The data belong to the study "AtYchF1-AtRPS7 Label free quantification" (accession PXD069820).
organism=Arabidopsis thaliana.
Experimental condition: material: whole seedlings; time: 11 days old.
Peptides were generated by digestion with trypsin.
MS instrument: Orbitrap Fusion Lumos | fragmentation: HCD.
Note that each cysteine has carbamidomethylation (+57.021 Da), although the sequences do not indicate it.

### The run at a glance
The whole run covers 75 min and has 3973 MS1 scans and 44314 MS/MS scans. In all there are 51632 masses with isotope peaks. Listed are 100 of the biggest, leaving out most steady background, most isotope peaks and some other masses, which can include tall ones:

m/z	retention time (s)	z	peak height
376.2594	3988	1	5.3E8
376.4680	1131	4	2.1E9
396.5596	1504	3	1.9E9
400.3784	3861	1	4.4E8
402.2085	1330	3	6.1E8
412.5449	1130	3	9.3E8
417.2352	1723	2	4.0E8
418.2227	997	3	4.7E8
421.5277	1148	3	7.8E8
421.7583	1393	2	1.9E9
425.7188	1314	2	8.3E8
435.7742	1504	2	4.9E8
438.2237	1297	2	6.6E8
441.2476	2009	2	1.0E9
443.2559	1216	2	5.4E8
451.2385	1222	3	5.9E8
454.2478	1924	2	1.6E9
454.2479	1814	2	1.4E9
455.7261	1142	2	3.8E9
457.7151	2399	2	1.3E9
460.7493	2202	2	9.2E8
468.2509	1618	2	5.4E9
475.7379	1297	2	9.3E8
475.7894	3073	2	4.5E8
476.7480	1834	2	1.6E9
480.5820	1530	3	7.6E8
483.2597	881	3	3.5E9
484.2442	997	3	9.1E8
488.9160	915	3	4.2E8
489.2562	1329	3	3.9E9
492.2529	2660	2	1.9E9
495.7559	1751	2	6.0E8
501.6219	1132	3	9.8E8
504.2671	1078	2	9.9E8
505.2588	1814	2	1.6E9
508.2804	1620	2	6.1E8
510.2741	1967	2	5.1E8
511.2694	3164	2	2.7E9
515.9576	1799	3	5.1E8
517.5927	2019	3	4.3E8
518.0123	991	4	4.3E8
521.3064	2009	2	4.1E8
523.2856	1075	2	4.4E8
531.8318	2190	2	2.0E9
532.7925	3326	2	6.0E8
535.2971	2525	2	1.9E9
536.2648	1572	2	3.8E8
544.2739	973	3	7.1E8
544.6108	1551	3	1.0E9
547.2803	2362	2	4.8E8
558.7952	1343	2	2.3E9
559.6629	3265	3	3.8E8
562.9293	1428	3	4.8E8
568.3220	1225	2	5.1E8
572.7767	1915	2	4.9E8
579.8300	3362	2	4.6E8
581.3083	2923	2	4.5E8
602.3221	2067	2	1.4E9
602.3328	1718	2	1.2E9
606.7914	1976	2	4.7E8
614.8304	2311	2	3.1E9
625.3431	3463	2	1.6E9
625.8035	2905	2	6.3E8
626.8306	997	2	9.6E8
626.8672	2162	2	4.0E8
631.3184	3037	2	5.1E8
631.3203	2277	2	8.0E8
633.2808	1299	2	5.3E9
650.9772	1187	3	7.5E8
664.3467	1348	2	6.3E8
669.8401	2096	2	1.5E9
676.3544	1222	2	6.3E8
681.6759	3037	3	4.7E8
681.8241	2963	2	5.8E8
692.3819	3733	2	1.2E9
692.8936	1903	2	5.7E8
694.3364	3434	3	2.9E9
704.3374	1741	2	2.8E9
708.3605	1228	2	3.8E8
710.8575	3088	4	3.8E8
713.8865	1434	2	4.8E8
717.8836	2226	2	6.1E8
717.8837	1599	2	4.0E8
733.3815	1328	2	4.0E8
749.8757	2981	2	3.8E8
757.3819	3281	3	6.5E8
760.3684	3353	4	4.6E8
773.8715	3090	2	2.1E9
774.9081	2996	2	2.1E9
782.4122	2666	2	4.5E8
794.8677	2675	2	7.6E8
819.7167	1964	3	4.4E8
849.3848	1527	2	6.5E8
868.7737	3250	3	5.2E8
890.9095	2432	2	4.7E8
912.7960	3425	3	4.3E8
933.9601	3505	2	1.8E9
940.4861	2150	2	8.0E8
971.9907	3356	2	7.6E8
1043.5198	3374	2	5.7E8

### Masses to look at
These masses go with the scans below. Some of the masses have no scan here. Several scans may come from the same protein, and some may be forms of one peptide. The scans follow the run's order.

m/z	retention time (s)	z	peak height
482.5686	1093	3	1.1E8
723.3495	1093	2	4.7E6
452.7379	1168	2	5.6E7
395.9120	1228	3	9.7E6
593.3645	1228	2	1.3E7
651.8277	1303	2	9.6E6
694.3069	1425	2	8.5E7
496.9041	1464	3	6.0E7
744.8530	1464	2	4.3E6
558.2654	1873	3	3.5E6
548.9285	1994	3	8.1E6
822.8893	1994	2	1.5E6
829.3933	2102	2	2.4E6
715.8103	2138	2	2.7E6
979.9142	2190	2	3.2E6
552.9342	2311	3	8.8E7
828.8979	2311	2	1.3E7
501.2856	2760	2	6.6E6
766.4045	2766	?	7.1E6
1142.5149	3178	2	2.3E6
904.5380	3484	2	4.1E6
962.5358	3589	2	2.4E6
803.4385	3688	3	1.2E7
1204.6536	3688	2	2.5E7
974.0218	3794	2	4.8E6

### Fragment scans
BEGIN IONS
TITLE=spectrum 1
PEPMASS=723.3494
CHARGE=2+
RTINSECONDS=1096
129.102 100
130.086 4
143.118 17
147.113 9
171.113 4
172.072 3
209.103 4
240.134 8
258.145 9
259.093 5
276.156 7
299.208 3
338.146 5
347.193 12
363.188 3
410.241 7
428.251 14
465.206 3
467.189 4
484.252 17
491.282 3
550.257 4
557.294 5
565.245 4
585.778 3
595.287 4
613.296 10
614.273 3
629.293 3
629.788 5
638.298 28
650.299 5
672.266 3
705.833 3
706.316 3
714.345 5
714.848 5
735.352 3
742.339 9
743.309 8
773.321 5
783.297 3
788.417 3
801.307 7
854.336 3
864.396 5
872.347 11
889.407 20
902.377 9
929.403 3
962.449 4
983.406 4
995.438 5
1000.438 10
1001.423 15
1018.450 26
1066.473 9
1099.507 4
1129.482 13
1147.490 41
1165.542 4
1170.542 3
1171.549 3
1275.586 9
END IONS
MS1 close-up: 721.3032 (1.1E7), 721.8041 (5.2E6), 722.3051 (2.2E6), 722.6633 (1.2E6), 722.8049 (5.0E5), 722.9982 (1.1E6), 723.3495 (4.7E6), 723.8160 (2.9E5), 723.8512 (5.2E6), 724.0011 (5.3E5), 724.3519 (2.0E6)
Proposed peptide: GLKEEFEEHAEK (high, 99%)
Matched peaks:
ion	m/z
y1-H2O	129.102
y9	1147.490
y10^2+	638.298
y8	1018.450
y7	889.407
a2	143.118
y4	484.252
y8-NH3	1001.423
b4	428.251
y9-H2O	1129.482
y3	347.193
y8-H2O	1000.438
y5	613.296
y2-H2O	258.145
y1	147.113
y6	742.339
y10	1275.586
b4-H2O	410.241
y2	276.156
b5	557.294
parent-H2O^2+ isotope	714.848
parent-H2O^2+	714.345
y10-NH3^2+	629.788
internal EE	259.093
b11^2+	650.299
internal EHA	338.146
y1-NH3	130.086
y5-H2O	595.287
y9-H2O^2+	565.245
b2	171.113
b9^2+	550.257
internal HA	209.103
b8	962.449
b9	1099.507
internal EEHA	467.189
b10 isotope	1171.549
b10	1170.542
y10-H2O^2+	629.293
b3	299.208
b10^2+	585.778

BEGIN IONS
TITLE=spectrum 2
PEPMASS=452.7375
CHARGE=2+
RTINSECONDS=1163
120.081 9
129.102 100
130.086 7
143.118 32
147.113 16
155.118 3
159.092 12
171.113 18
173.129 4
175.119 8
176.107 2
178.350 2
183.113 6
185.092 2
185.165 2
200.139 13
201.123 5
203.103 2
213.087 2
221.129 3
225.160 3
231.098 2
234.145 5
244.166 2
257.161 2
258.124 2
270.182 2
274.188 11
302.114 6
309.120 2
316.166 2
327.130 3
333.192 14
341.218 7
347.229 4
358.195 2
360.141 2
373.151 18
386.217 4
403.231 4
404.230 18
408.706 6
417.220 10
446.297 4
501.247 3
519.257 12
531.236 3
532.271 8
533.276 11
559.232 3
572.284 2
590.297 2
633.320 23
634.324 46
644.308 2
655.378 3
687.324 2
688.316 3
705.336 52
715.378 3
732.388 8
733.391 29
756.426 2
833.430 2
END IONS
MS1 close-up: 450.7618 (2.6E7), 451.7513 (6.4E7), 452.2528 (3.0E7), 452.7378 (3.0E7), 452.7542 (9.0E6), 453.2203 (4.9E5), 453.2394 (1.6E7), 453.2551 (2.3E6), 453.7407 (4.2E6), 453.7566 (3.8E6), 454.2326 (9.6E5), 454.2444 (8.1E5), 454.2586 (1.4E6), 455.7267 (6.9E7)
Proposed peptide: AKWDAWK (high, 99%)
Matched peaks:
ion	m/z
y1-H2O	129.102
y5	705.336
y3	404.230
internal WDA	373.151
y1	147.113
y2	333.192
b2	200.139
Imm-W	159.092
y4	519.257
y6^2+	417.220
y1-NH3	130.086
y6-NH3^2+	408.706
b2-NH3	183.113
b3	386.217
internal WDAW	559.232
b4	501.247
y5-NH3	688.316
b5	572.284
y5-H2O	687.324
y6	833.430
y2-NH3	316.166

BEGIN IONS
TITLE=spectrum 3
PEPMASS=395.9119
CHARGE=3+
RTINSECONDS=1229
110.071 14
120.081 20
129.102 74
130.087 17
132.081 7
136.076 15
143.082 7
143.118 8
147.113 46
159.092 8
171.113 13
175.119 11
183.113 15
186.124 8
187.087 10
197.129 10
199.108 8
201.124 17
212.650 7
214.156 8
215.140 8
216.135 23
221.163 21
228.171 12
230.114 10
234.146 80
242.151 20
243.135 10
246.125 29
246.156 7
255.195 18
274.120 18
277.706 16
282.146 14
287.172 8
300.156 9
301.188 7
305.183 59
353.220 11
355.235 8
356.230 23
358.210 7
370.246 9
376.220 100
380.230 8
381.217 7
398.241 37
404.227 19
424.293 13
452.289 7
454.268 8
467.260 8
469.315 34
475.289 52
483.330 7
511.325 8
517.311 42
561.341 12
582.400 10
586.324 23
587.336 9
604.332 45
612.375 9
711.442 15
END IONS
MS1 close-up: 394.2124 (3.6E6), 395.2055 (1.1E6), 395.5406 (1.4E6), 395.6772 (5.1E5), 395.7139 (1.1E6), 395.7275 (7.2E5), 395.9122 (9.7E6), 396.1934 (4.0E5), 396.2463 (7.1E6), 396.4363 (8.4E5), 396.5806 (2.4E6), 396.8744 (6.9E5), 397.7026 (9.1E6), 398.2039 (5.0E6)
Proposed peptide: VKQLLEVAASK (high, 99%)
Matched peaks:
ion	m/z
y4	376.220
y2	234.146
y1-H2O	129.102
y3	305.183
y5	475.289
y1	147.113
y6	604.332
b4	469.315
y2-H2O	216.135
y6-H2O	586.324
b3	356.230
internal QL	242.151
y1-NH3	130.087
b6	711.442
internal EVA-H2O	282.146
internal VA	171.113
b2	228.171
internal AAS	230.114
b5	582.400
internal LE	243.135
internal KQL	370.246
internal EVA	300.156
y3-H2O	287.172
internal VA-CO	143.118
internal QL-CO	214.156
internal QLL	355.235
internal LE-CO	215.140
internal KQLL	483.330
b4-NH3	452.289
internal AA	143.082
y4-H2O	358.210

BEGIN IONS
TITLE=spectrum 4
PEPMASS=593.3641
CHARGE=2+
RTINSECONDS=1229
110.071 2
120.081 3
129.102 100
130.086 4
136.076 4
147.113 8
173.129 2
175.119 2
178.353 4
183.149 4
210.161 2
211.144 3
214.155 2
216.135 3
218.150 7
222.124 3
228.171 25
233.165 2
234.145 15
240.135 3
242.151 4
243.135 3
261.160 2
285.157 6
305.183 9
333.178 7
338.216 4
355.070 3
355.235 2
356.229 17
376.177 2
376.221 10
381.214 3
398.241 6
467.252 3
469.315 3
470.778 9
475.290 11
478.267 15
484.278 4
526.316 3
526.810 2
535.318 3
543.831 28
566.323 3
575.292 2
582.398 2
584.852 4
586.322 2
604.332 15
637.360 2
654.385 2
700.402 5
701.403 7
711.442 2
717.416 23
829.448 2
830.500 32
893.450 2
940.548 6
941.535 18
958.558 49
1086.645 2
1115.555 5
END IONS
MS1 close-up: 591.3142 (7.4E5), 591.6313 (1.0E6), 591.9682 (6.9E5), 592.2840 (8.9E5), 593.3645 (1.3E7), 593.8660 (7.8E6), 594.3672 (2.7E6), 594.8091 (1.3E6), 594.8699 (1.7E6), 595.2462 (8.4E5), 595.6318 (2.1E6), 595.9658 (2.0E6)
The same neutral mass as scan 3, at another charge and at about the same time. The peaks in common include scan 3's b5, b6, y1, y2, y3, y4, y5 and y6.
Proposed peptide: VKQLLEVAASK (high, 99%)
Matched peaks:
ion	m/z
y1-H2O	129.102
y9	958.558
y8	830.500
y10^2+	543.831
b2	228.171
y7	717.416
y9-NH3	941.535
b3	356.229
y6	604.332
y2	234.145
y5	475.290
y4	376.221
y9-H2O^2+	470.778
y3	305.183
y1	147.113
y9-H2O	940.548
b3-H2O	338.216
y1-NH3	130.086
internal QLLE	484.278
internal QL	242.151
parent-NH3^2+	584.852
y10-NH3^2+	535.318
y2-H2O	216.135
b4	469.315
internal LE	243.135
b2-NH3	211.144
b5	582.398
internal QLL	355.235
y6-H2O	586.322
internal QL-CO	214.155
y10	1086.645
b2-H2O	210.161
b6	711.442

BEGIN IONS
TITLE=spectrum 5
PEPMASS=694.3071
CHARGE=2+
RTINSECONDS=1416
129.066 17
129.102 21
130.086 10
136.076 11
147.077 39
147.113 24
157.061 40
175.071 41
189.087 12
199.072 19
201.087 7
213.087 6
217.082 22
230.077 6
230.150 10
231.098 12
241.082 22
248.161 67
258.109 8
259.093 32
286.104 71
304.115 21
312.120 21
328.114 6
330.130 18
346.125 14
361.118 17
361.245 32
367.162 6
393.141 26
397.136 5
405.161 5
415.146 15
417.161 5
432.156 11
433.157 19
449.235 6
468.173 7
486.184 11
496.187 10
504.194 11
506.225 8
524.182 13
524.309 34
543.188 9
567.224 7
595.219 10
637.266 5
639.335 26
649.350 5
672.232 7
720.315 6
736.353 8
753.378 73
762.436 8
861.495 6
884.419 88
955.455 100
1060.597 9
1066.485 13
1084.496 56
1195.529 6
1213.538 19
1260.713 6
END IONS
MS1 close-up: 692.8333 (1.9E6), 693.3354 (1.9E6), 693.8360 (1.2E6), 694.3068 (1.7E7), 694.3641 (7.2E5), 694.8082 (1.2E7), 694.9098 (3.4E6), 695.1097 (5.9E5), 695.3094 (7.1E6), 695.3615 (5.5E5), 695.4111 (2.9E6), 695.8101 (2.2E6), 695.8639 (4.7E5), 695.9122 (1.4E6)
Proposed peptide: SSEEAMNDYITK (high, 99%)
Matched peaks:
ion	m/z
y8	955.455
y7	884.419
y6	753.378
b3-H2O	286.104
y2	248.161
y9	1084.496
b2	175.071
b2-H2O	157.061
a2	147.077
y4	524.309
y3	361.245
internal EE	259.093
internal NDY	393.141
y5	639.335
y1	147.113
internal EE-H2O	241.082
internal SE	217.082
b3	304.115
internal EEA-H2O	312.120
y1-H2O	129.102
internal SE-H2O	199.072
b4	433.157
y10	1213.538
internal EEA	330.130
internal MND	361.118
b4-H2O	415.146
internal SEE	346.125
internal MNDY	524.182
y9-H2O	1066.485
internal EE-CO	231.098
internal SE-CO	189.087
internal AMND	432.156
Imm-Y	136.076
b5	504.194
b5-H2O	486.184
y1-NH3	130.086
y2-H2O	230.150
y6-NH3	736.353
internal NDYI	506.225
internal EA	201.087
internal SEE-H2O	328.114
y10-H2O	1195.529
internal ND	230.077
internal SEEA	417.161
a4	405.161
Apparently also in the isolation window: KSIAQVLTVSSQK, charge 2, m/z 694.91; its peaks: y4 449.235, y6 649.350, y7 762.436, y10 1060.597, y12 1260.713

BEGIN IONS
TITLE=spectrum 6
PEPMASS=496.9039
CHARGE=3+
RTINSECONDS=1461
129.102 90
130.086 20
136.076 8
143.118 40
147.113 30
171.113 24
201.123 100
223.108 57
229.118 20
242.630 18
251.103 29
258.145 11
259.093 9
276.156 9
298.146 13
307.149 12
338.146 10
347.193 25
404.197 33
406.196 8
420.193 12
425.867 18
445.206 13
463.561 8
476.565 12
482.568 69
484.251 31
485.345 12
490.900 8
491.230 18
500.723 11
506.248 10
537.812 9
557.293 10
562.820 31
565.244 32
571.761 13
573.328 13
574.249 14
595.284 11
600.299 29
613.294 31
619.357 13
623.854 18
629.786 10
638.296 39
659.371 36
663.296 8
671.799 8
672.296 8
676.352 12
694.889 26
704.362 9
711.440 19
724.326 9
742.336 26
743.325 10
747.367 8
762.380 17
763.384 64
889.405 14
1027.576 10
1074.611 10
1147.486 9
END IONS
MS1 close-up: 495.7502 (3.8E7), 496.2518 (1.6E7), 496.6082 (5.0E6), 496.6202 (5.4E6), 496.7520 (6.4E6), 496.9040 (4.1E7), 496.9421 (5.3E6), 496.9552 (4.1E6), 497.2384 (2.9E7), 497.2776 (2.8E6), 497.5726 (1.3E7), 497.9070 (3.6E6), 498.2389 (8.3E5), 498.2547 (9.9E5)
Compared with scan 1, the neutral mass is about 43.01 Da heavier. Recurring here: scan 1's y2, y3, y4, y5, y6, y7, y9 and y10^2+. Moved by the same mass, divided by the ion's charge: scan 1's b5 to 600.299, b9^2+ to 571.761, b11^2+ to 671.799.
Proposed peptide: [+43.0058]-GLKEEFEEHAEK (medium, 80%)
Matched peaks:
ion	m/z
y1-H2O	129.102
y10^2+	638.296
y9-H2O^2+	565.244
y4	484.251
y5	613.294
y1	147.113
b5	600.299
y6	742.336
y3	347.193
y1-NH3	130.086
parent-NH3^3+	491.230
y4^2+	242.630
y10^3+	425.867
y9^2+	574.249
y7	889.405
y5-H2O^2+	298.146
b9^2+	571.761
y7^2+	445.206
y5^2+	307.149
y2-H2O	258.145
y8-H2O^2+	500.723
y5-H2O	595.284
y10-NH3^2+	629.786
internal EHA	338.146
y6-H2O	724.326
y2	276.156
y9	1147.486
parent-H2O^3+	490.900
b11^2+ isotope	672.296
b11^2+	671.799
y11^3+	463.561
b6	747.367

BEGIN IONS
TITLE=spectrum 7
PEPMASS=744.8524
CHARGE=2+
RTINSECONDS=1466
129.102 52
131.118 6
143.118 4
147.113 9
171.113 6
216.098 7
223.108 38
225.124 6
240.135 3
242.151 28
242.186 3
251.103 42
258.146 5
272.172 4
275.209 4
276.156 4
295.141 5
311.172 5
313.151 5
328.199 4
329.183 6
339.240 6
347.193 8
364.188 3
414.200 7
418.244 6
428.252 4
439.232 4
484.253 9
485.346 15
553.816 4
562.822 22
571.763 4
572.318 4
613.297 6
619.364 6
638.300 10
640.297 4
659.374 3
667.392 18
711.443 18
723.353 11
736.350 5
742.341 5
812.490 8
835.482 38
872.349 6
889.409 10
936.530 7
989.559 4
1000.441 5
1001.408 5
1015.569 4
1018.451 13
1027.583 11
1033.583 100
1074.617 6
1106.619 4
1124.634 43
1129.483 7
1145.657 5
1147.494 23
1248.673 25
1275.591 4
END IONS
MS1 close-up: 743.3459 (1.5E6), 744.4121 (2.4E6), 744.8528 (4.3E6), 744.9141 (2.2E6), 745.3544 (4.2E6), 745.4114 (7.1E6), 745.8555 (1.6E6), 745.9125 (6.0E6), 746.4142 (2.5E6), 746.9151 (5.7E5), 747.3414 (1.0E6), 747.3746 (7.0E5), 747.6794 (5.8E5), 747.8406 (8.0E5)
Proposed peptide: [+43.0058]-GLKEEFEEHAEK (low, 45%)
Matched peaks:
ion	m/z
y1-H2O	129.102
y9	1147.494
y8	1018.451
y7	889.409
y10^2+	638.300
y4	484.253
y1	147.113
y3	347.193
y9-H2O	1129.483
y3-H2O	329.183
y5	613.297
y2-H2O	258.146
y6	742.341
y8-H2O	1000.441
b9^2+	571.763
y2	276.156
y10	1275.591

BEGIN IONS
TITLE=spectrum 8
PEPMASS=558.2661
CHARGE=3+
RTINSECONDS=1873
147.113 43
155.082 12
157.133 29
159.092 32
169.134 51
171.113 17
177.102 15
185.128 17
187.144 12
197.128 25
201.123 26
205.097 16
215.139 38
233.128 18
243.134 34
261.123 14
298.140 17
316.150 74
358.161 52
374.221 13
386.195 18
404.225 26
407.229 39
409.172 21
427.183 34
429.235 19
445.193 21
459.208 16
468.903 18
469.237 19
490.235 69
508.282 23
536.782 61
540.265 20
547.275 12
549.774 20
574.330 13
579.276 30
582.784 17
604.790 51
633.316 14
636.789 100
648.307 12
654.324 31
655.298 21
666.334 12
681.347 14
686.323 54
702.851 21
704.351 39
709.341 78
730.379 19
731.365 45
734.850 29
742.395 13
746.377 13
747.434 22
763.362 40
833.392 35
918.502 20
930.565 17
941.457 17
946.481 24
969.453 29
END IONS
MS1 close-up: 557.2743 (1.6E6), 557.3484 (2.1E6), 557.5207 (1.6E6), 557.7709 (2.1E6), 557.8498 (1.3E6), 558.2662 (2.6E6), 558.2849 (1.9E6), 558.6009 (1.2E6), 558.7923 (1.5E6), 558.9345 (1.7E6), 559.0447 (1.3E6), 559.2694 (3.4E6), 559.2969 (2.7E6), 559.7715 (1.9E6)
Proposed peptide: FGPVDTSRPGM[+15.9949]FSMK (low, 50%); or FGPVDTSRPGMFSM[+15.9949]K (low, 50%)
The fragments leave the site open.
Matched peaks, taking the likeliest candidate:
ion	m/z
y11^2+	636.789
internal VDT	316.150
y13^3+	490.235
y12^2+	686.323
y11-CH4SO^2+	604.790
y14-CH4SO^2+	731.365
y1	147.113
y14^2+	763.362
y12-CH4SO^2+	654.324
y10^2+	579.276
y13^2+	734.850
y13-CH4SO^2+	702.851
internal VDT-H2O	298.140
b2	205.097
a2	177.102
y2-NH3	261.123
y10-CH4SO^2+	547.275

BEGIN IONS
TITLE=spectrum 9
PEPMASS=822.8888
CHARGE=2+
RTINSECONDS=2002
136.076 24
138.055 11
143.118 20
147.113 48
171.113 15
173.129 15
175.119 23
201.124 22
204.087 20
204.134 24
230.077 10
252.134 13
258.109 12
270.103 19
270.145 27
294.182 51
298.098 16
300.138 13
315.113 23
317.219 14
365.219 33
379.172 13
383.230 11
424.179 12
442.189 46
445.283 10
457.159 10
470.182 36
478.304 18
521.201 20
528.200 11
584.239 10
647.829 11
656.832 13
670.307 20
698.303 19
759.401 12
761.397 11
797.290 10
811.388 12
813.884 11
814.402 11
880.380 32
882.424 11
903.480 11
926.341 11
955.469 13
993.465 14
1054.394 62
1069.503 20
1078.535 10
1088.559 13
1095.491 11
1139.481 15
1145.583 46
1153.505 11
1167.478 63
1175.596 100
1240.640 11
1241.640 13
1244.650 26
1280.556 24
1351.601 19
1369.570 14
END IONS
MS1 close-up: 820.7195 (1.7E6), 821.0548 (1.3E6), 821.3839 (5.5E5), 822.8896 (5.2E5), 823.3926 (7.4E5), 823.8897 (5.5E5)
Proposed peptide: ATCHPDDEAGLLAFK (high, 99%)
Matched peaks:
ion	m/z
y11	1175.596
b11	1167.478
b10	1054.394
y2	294.182
y1	147.113
a4	442.189
b4	470.182
y3	365.219
b12	1280.556
b3-H2O	315.113
internal GL-CO	143.118
b13	1351.601
internal CH-CO	270.103
y4	478.304
internal CH	298.098
internal GL	171.113
a11	1139.481
y12^2+	656.832
internal EAG	258.109
parent-H2O^2+	813.884
b8	926.341
y12-H2O^2+	647.829
internal LLAF	445.283
internal PDDE	457.159
b11^2+	584.239
b7	797.290
y10	1078.535

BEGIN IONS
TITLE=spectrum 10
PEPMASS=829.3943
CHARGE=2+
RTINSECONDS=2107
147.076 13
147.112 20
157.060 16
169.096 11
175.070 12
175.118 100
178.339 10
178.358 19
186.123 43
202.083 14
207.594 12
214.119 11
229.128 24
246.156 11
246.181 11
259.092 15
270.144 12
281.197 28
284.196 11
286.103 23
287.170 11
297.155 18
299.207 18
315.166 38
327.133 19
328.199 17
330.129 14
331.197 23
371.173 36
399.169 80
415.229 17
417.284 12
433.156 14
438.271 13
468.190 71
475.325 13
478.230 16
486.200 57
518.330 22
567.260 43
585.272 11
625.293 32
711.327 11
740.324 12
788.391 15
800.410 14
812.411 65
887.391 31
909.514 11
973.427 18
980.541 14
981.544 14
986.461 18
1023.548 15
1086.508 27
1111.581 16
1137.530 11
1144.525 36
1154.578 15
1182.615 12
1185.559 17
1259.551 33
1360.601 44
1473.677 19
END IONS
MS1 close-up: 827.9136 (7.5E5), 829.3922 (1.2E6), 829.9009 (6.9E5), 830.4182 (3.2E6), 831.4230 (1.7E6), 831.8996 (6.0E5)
Proposed peptide: SSEEAMNDYITK[+43.0058]VK (low, 40%)
Matched peaks:
ion	m/z
b3-H2O	286.103
y4	518.330
y1	147.112
b2-H2O	157.060
y8	1023.548
y9	1154.578
b4	433.156
a2	147.076
b2	175.070
y3	417.284
y2	246.181
y7	909.514

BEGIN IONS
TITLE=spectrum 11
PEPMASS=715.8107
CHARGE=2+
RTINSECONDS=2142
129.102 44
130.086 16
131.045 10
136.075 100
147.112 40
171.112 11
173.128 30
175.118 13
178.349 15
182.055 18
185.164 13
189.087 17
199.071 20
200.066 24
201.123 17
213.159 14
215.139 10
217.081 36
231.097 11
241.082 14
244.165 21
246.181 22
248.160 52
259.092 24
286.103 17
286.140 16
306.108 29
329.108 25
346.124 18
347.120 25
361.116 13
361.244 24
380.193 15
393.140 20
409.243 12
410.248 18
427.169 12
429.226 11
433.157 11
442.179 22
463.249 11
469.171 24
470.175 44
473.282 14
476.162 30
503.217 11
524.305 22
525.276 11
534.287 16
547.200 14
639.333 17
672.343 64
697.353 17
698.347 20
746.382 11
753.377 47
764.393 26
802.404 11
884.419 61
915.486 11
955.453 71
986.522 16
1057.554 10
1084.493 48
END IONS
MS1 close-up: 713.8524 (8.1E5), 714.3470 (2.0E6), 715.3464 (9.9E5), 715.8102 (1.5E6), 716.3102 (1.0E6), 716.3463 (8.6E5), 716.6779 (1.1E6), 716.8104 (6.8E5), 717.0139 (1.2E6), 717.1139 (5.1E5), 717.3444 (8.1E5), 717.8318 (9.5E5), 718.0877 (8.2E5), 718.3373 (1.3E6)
Compared with scan 5, this peptide measures about 43.01 Da heavier. The peaks in common include scan 5's y2, y3, y4, y5, y6, y7, y8 and y9. Moved by the same mass: that scan's b3 to 347.120, b4 to 476.162, b5 to 547.200.
Proposed peptide: [+43.0058]-SSEEAMNDYITK (fairly high, 90%)
Matched peaks:
ion	m/z
Imm-Y	136.075
y8	955.453
y7	884.419
y2	248.160
y9	1084.493
y6	753.377
y1-H2O	129.102
y1	147.112
internal SE	217.081
b4	476.162
b3	347.120
b3-H2O	329.108
y3	361.244
b2-H2O	200.066
internal EE	259.092
y4	524.305
internal SE-H2O	199.071
internal NDY	393.140
internal SEE	346.124
internal SE-CO	189.087
y5	639.333
y1-NH3	130.086
internal EE-H2O	241.082
b5	547.200
internal MND	361.116
internal EE-CO	231.097
internal IT	215.139
b1	131.045

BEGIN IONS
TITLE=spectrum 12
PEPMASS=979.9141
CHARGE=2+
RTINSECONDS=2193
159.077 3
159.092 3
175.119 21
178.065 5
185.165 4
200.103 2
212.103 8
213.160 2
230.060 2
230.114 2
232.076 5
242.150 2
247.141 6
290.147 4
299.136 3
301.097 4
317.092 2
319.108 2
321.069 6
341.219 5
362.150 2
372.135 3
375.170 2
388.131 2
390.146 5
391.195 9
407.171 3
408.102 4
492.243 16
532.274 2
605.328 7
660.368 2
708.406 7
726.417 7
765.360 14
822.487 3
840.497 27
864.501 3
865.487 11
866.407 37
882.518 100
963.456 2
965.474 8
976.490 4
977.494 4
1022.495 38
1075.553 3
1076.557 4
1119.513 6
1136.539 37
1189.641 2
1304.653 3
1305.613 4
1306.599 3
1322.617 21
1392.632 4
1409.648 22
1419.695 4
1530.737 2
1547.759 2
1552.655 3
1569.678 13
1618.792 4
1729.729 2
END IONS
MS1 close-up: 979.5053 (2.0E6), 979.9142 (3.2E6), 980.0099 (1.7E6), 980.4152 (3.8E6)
Proposed peptide: GTACCSWNGVTCLTTDR (high, 99%)
Matched peaks:
ion	m/z
y9	1022.495
y10	1136.539
y7	866.407
y12	1409.648
y1	175.119
y11	1322.617
y4	492.243
y6	765.360
y13	1569.678
y3	391.195
b3-H2O	212.103
y8	965.474
y5	605.328
internal CC	321.069
y10-NH3	1119.513
internal AC	232.076
b4	390.146
y2	290.147
y12-NH3	1392.632
internal CCS	408.102
b4-H2O	372.135
y13-NH3	1552.655
b2	159.077
Imm-W	159.092
b3	230.114
a4	362.150
internal TCL	375.170

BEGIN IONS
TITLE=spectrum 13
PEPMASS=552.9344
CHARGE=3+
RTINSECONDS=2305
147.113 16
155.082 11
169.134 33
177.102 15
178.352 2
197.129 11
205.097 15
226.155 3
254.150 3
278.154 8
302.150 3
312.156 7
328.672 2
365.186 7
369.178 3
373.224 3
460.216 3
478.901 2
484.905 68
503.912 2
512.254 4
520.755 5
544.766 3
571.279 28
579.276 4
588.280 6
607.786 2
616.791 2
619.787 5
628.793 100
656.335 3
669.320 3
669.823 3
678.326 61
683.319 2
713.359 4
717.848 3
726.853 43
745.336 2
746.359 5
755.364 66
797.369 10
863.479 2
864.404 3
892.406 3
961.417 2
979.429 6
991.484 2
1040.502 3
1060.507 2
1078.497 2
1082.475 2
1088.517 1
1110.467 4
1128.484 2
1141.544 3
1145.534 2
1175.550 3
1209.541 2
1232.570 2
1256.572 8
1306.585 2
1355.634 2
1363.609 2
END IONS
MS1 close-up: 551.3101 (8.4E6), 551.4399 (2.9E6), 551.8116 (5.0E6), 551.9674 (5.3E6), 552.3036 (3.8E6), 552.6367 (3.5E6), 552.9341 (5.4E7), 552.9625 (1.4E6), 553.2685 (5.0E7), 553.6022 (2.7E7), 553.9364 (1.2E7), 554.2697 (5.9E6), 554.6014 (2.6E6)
Proposed peptide: FGPVDTSRPGMFSMK (high, 99%)
Matched peaks:
ion	m/z
y11^2+	628.793
y13^3+	484.905
y14^2+	755.364
y12^2+	678.326
y13^2+	726.853
internal PV-CO	169.134
y10^2+	571.279
y1	147.113
b2	205.097
a2	177.102
internal PV	197.129
internal GP	155.082
y7	797.369
y11	1256.572
y2	278.154
y3	365.186
internal PVD	312.156
y11-H2O^2+	619.787
y9^2+	520.755
y14-H2O^2+	746.359
y4	512.254
y10	1141.544
internal GPV	254.150
internal GPVD	369.178
y12-H2O^2+ isotope	669.823
y12-H2O^2+	669.320
y9	1040.502
internal PVDTSR	656.335
b3	302.150
y13-H2O^2+	717.848
internal DTSR	460.216
y12	1355.634
b11	1145.534
y14^3+	503.912

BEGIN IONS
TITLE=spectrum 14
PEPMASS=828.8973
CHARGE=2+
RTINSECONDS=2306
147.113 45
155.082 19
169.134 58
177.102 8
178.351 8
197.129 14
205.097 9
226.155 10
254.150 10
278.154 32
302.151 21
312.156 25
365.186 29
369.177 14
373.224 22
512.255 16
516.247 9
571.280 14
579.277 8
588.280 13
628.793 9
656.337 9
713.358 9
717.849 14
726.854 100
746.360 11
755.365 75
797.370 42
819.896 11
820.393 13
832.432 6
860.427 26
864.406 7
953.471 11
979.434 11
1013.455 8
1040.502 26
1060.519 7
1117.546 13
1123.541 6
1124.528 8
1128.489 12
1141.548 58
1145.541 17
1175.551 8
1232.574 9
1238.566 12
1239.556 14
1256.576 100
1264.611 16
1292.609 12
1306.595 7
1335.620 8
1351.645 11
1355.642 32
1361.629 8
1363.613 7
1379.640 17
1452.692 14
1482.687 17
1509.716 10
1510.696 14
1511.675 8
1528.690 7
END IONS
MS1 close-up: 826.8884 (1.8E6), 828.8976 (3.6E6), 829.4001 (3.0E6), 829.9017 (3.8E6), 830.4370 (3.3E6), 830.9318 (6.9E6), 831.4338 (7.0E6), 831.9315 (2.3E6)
The same neutral mass as scan 13, in a different charge state and at about the same time. The peaks in common include that scan's y9, y10, y10^2+, y11, y11^2+, y12, y13^2+ and y14^2+.
Proposed peptide: FGPVDTSRPGMFSMK (high, 99%)
Matched peaks:
ion	m/z
y13^2+	726.854
y11	1256.576
y14^2+	755.365
internal PV-CO	169.134
y10	1141.548
y1	147.113
y7	797.370
y12	1355.642
y2	278.154
y3	365.186
y9	1040.502
b8	860.427
internal PVD	312.156
b3	302.151
internal GP	155.082
b11	1145.541
a14	1482.687
b13	1379.640
y4	512.255
a12	1264.611
y11-NH3	1239.556
y10^2+	571.280
y13	1452.692
internal PV	197.129
y13-H2O^2+	717.849
b14	1510.696
internal GPVD	369.177
parent-NH3^2+	820.393
a11	1117.546
y11-H2O	1238.566
b12	1292.609
y14-H2O^2+	746.360
parent-H2O^2+	819.896
y8	953.471
a13	1351.645
y14	1509.716
internal GPV	254.150
b2	205.097
b5	516.247
internal PVDTSR	656.337
y11^2+	628.793
a2	177.102
y10-NH3	1124.528
b13-H2O	1361.629
y10-H2O	1123.541
a8	832.432

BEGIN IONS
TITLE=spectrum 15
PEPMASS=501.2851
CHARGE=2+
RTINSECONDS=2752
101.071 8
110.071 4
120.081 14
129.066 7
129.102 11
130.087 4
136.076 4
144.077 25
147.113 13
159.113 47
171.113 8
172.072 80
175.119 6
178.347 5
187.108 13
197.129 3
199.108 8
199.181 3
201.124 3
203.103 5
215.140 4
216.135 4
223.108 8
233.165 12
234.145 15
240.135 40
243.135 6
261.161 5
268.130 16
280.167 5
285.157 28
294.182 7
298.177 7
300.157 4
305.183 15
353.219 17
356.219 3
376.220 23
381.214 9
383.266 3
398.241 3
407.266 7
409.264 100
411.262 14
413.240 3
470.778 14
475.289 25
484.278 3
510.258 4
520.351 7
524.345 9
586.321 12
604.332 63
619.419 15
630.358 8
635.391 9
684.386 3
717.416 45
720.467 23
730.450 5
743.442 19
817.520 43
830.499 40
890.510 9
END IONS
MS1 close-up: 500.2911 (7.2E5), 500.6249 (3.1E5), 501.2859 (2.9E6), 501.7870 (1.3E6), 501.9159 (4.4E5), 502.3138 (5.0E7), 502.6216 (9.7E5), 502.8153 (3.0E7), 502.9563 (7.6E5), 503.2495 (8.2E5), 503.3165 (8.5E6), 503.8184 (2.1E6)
Against scan 4, this peptide measures about 184.16 Da lighter. The peaks in common include that scan's y1, y2, y3, y4, y5, y6, y7 and y8. Moved by the same mass: that scan's b3 to 172.072 (b1 here), b4 to 285.157 (b2 here), b5 to 398.241 (b3 here).
Proposed peptide: [+43.0058]-QLLEVAASK (fairly high, 85%)
Matched peaks:
ion	m/z
b1	172.072
y6	604.332
y7	717.416
y8	830.499
b2	285.157
a1	144.077
y5	475.289
y4	376.220
b2-NH3	268.130
y2	234.145
y3	305.183
y1	147.113
y6-H2O	586.321
y1-H2O	129.102
b3-NH3	381.214
Imm-Q	101.071
internal VA	171.113
internal LE	243.135
y1-NH3	130.087
internal EVA	300.157
b4-NH3	510.258
y2-H2O	216.135
internal LE-CO	215.140
internal LLE	356.219
b3	398.241
internal LEVA	413.240

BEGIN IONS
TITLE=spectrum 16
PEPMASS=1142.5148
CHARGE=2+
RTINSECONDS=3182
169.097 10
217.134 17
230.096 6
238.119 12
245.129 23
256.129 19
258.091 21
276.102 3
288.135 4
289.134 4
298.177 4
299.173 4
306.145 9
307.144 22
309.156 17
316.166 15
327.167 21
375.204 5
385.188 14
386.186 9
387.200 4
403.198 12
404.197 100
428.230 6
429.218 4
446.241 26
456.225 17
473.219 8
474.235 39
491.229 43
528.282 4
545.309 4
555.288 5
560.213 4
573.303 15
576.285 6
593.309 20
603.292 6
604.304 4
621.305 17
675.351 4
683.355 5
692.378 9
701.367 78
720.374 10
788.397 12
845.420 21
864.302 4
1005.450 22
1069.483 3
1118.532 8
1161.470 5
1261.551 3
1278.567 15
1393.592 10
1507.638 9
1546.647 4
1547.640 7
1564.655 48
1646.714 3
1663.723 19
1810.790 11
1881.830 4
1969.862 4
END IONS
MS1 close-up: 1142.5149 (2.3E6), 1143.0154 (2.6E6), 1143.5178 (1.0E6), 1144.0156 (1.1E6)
Proposed peptide: FPASAFVGNDCLCGSPLSPCK (high, 99%)
Matched peaks:
ion	m/z
y3	404.197
y6	701.367
y14	1564.655
y4	491.229
b5	474.235
a5	446.241
b2	245.129
y9	1005.450
y2	307.144
internal PASA	327.167
y8	845.420
internal PC	258.091
a6	593.309
internal PAS	256.129
y15	1663.723
a2	217.134
b6	621.305
b5-H2O	456.225
b3	316.166
y11	1278.567
internal PASAFV	573.303
b4-H2O	385.188
b4	403.198
internal PAS-H2O	238.119
y7	788.397
y16	1810.790
internal PA	169.097
y12	1393.592
b7	720.374
internal SAF	306.145
y3-H2O	386.186
a7	692.378
y13	1507.638
y10	1118.532
y4-H2O	473.219
y14-NH3	1547.640
internal PC-CO	230.096
b6-H2O	603.292
y6-H2O	683.355
a4	375.204
y17	1881.830
internal SPL	298.177
y14-H2O	1546.647
internal SAF-H2O	288.135
y2-H2O	289.134
y15-NH3	1646.714

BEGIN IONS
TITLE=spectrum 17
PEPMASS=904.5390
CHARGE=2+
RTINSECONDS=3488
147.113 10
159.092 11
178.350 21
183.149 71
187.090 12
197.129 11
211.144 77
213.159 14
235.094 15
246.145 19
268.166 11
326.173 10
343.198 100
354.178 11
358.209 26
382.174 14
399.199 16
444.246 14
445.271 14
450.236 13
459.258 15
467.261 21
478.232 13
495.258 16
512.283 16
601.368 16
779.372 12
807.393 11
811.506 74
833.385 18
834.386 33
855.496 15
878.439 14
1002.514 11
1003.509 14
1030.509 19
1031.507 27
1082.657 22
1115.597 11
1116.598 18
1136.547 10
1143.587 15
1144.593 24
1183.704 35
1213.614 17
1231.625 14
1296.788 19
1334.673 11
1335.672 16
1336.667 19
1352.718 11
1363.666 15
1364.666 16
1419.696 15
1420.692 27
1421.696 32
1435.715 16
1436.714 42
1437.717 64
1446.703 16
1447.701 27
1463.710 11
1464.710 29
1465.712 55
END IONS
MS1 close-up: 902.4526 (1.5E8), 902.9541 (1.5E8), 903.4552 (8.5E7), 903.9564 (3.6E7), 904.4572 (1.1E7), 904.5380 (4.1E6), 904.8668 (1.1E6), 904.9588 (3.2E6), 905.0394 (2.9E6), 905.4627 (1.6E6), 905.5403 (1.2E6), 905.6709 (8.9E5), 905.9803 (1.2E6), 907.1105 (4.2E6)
Proposed peptide: LGNNLLTGTIPLGVANLK (fairly high, 90%)
Matched peaks:
ion	m/z
y8	811.506
y12	1183.704
y11	1082.657
y13	1296.788
b5-NH3	495.258
b4	399.199
y6	601.368
b5	512.283
b4-NH3	382.174
y1	147.113

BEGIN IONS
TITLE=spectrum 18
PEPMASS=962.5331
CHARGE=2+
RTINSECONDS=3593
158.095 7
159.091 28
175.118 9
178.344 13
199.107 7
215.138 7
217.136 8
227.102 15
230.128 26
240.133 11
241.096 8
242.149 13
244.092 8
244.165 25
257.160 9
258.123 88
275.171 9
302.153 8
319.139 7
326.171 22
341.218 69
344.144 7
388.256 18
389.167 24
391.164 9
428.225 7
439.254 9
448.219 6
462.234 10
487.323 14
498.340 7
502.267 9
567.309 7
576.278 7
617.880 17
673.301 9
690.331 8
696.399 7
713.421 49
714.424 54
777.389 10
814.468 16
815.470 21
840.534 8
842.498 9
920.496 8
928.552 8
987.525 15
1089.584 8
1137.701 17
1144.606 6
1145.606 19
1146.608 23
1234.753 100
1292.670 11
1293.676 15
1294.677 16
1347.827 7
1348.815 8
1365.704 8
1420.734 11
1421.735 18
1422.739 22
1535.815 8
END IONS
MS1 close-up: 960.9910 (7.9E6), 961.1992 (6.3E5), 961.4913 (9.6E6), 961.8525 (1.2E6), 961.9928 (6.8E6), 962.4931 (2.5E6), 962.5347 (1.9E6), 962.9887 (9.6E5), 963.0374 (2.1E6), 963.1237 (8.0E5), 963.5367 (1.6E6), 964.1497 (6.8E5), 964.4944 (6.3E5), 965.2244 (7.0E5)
Proposed peptide: NGFSGNLPPSIASLAPILR (fairly high, 90%)
Matched peaks:
ion	m/z
y12	1234.753
y12^2+	617.880
y11	1137.701
y1	175.118
b7-NH3	673.301
y8	840.534
b7	690.331
y13	1347.827
y4	498.340
b3	319.139
y1-NH3	158.095

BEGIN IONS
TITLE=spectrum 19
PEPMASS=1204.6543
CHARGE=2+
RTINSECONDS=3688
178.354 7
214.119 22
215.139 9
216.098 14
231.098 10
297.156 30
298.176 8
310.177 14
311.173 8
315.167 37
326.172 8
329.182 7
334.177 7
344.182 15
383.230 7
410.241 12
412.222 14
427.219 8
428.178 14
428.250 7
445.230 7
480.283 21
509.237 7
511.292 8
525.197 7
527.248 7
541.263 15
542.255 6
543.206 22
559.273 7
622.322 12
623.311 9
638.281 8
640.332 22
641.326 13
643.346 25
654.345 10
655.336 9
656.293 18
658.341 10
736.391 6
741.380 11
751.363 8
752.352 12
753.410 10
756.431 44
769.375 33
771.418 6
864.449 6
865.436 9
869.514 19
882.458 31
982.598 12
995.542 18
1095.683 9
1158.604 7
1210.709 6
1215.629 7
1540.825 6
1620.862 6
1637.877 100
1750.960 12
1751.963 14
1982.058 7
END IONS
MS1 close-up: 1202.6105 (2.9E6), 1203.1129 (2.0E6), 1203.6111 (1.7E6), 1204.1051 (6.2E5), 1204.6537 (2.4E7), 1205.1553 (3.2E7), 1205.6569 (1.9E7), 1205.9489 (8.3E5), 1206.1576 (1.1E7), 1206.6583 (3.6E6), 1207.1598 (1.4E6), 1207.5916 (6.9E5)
Proposed peptide: VNTLTELPSNEDLLILYGLYK (high, 99%)
Matched peaks:
ion	m/z
y14	1637.877
y6	756.431
b3	315.167
b3-H2O	297.156
y5	643.346
b6-H2O	640.332
internal PSNED	543.206
b2	214.119
y4	480.283
y7	869.514
internal PSNEDL	656.293
internal LTE	344.182
y15 isotope	1751.963
internal LPSN	412.222
internal PSNE	428.178
y2	310.177
internal NT	216.098
y8	982.598
b4-H2O	410.241
y15	1750.960
b7-H2O	753.410
b6	658.341
internal TE	231.098
internal TL	215.139
y9	1095.683
internal ELPS	427.219
internal LTE-H2O	326.172
internal NTL-H2O	311.173
b5-H2O	511.292
internal LPS	298.176
internal LYG	334.177
internal NTL	329.182
internal TLTE	445.230
b4	428.250
y13	1540.825
y10	1210.709
y14-NH3	1620.862
b7	771.418

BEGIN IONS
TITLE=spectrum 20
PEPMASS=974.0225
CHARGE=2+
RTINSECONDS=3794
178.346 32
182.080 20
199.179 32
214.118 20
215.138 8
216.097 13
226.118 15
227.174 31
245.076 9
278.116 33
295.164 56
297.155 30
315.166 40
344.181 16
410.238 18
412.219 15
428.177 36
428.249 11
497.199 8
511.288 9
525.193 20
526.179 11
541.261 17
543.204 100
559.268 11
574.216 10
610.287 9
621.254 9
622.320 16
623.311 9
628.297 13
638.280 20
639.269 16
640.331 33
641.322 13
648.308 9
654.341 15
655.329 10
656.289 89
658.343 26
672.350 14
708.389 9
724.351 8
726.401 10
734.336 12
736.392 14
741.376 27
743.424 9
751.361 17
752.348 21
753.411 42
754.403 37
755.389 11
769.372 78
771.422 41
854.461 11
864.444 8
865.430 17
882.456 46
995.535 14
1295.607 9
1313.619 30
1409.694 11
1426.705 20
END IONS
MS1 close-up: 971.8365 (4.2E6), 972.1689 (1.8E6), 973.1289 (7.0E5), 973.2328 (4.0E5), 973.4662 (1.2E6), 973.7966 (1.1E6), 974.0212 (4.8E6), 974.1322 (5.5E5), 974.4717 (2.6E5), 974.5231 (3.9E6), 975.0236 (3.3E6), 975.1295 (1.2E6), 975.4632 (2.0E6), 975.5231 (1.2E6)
Against scan 19, this peptide measures about 461.26 Da lighter. Recurring here: that scan's b2, b3, b4, b6 and b7. Shifted by that mass: that scan's y5 to 182.080 (y1 here), y6 to 295.164 (y2 here).
Proposed peptide: VNTLTELPSNEDLLILY (high, 99%)
Matched peaks:
ion	m/z
internal PSNED	543.204
internal PSNEDL	656.289
y2	295.164
b7-H2O	753.411
b7	771.422
b3	315.166
b7-NH3	754.403
internal PSNE	428.177
b6-H2O	640.331
b3-H2O	297.155
b12	1313.619
b6	658.343
b13	1426.705
b2	214.118
y1	182.080
b4-H2O	410.238
internal LTE	344.181
internal LPSN	412.219
b4	428.249
b5-H2O	511.288
b12-H2O	1295.607
a7	743.424

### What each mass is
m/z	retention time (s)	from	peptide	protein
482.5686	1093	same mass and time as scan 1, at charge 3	GLKEEFEEHAEK	ACBP6
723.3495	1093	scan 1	GLKEEFEEHAEK	ACBP6
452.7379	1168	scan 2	AKWDAWK	ACBP6
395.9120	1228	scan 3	VKQLLEVAASK	ACBP6
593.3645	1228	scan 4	VKQLLEVAASK	ACBP6
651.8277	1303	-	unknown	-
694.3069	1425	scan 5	SSEEAMNDYITK	ACBP6
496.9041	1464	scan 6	[+43.0058]-GLKEEFEEHAEK (uncertain)	ACBP6, if the peptide is right
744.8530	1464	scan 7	[+43.0058]-GLKEEFEEHAEK (only a guess)	ACBP6, if the peptide is right
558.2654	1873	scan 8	FGPVDTSRPGM[+15.9949]FSMK (site uncertain)	ACBP6
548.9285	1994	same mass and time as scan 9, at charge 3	ATCHPDDEAGLLAFK	Leucine-rich repeat (LRR) family protein (A0A1P8AWX3)
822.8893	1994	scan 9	ATCHPDDEAGLLAFK	Leucine-rich repeat (LRR) family protein (A0A1P8AWX3)
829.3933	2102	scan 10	SSEEAMNDYITK[+43.0058]VK (only a guess)	ACBP6, if the peptide is right
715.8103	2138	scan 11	[+43.0058]-SSEEAMNDYITK	ACBP6
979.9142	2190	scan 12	GTACCSWNGVTCLTTDR	Leucine-rich repeat (LRR) family protein (A0A1P8AWX3)
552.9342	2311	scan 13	FGPVDTSRPGMFSMK	ACBP6
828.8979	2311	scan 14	FGPVDTSRPGMFSMK	ACBP6
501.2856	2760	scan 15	[+43.0058]-QLLEVAASK	ACBP6
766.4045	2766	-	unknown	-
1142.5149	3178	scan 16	FPASAFVGNDCLCGSPLSPCK	Leucine-rich repeat (LRR) family protein (A0A1P8AWX3)
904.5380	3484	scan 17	LGNNLLTGTIPLGVANLK	Leucine-rich repeat (LRR) family protein (A0A1P8AWX3)
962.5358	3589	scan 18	NGFSGNLPPSIASLAPILR	Leucine-rich repeat (LRR) family protein (A0A1P8AWX3)
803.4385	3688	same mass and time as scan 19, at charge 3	VNTLTELPSNEDLLILYGLYK	ACBP6
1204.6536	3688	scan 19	VNTLTELPSNEDLLILYGLYK	ACBP6
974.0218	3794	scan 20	VNTLTELPSNEDLLILY	ACBP6

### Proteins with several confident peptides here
- Scans 1, 2, 3, 4, 5, 8, 11, 13, 14, 15, 19 and 20: 8 peptides of Acyl-CoA-binding domain-containing protein 6 (ACBP6, P57752). These scans cover residues 2-34, 38-52, 55-61 and 67-89 of its 92 residues. Scans 6, 7 and 10 may belong here too.
- Scans 9, 12, 16, 17 and 18: 5 peptides of Leucine-rich repeat (LRR) family protein (At1g33590, A0A1P8AWX3). These scans cover residues 62-76, 93-109, 218-235, 269-287 and 493-513 of its 514 residues.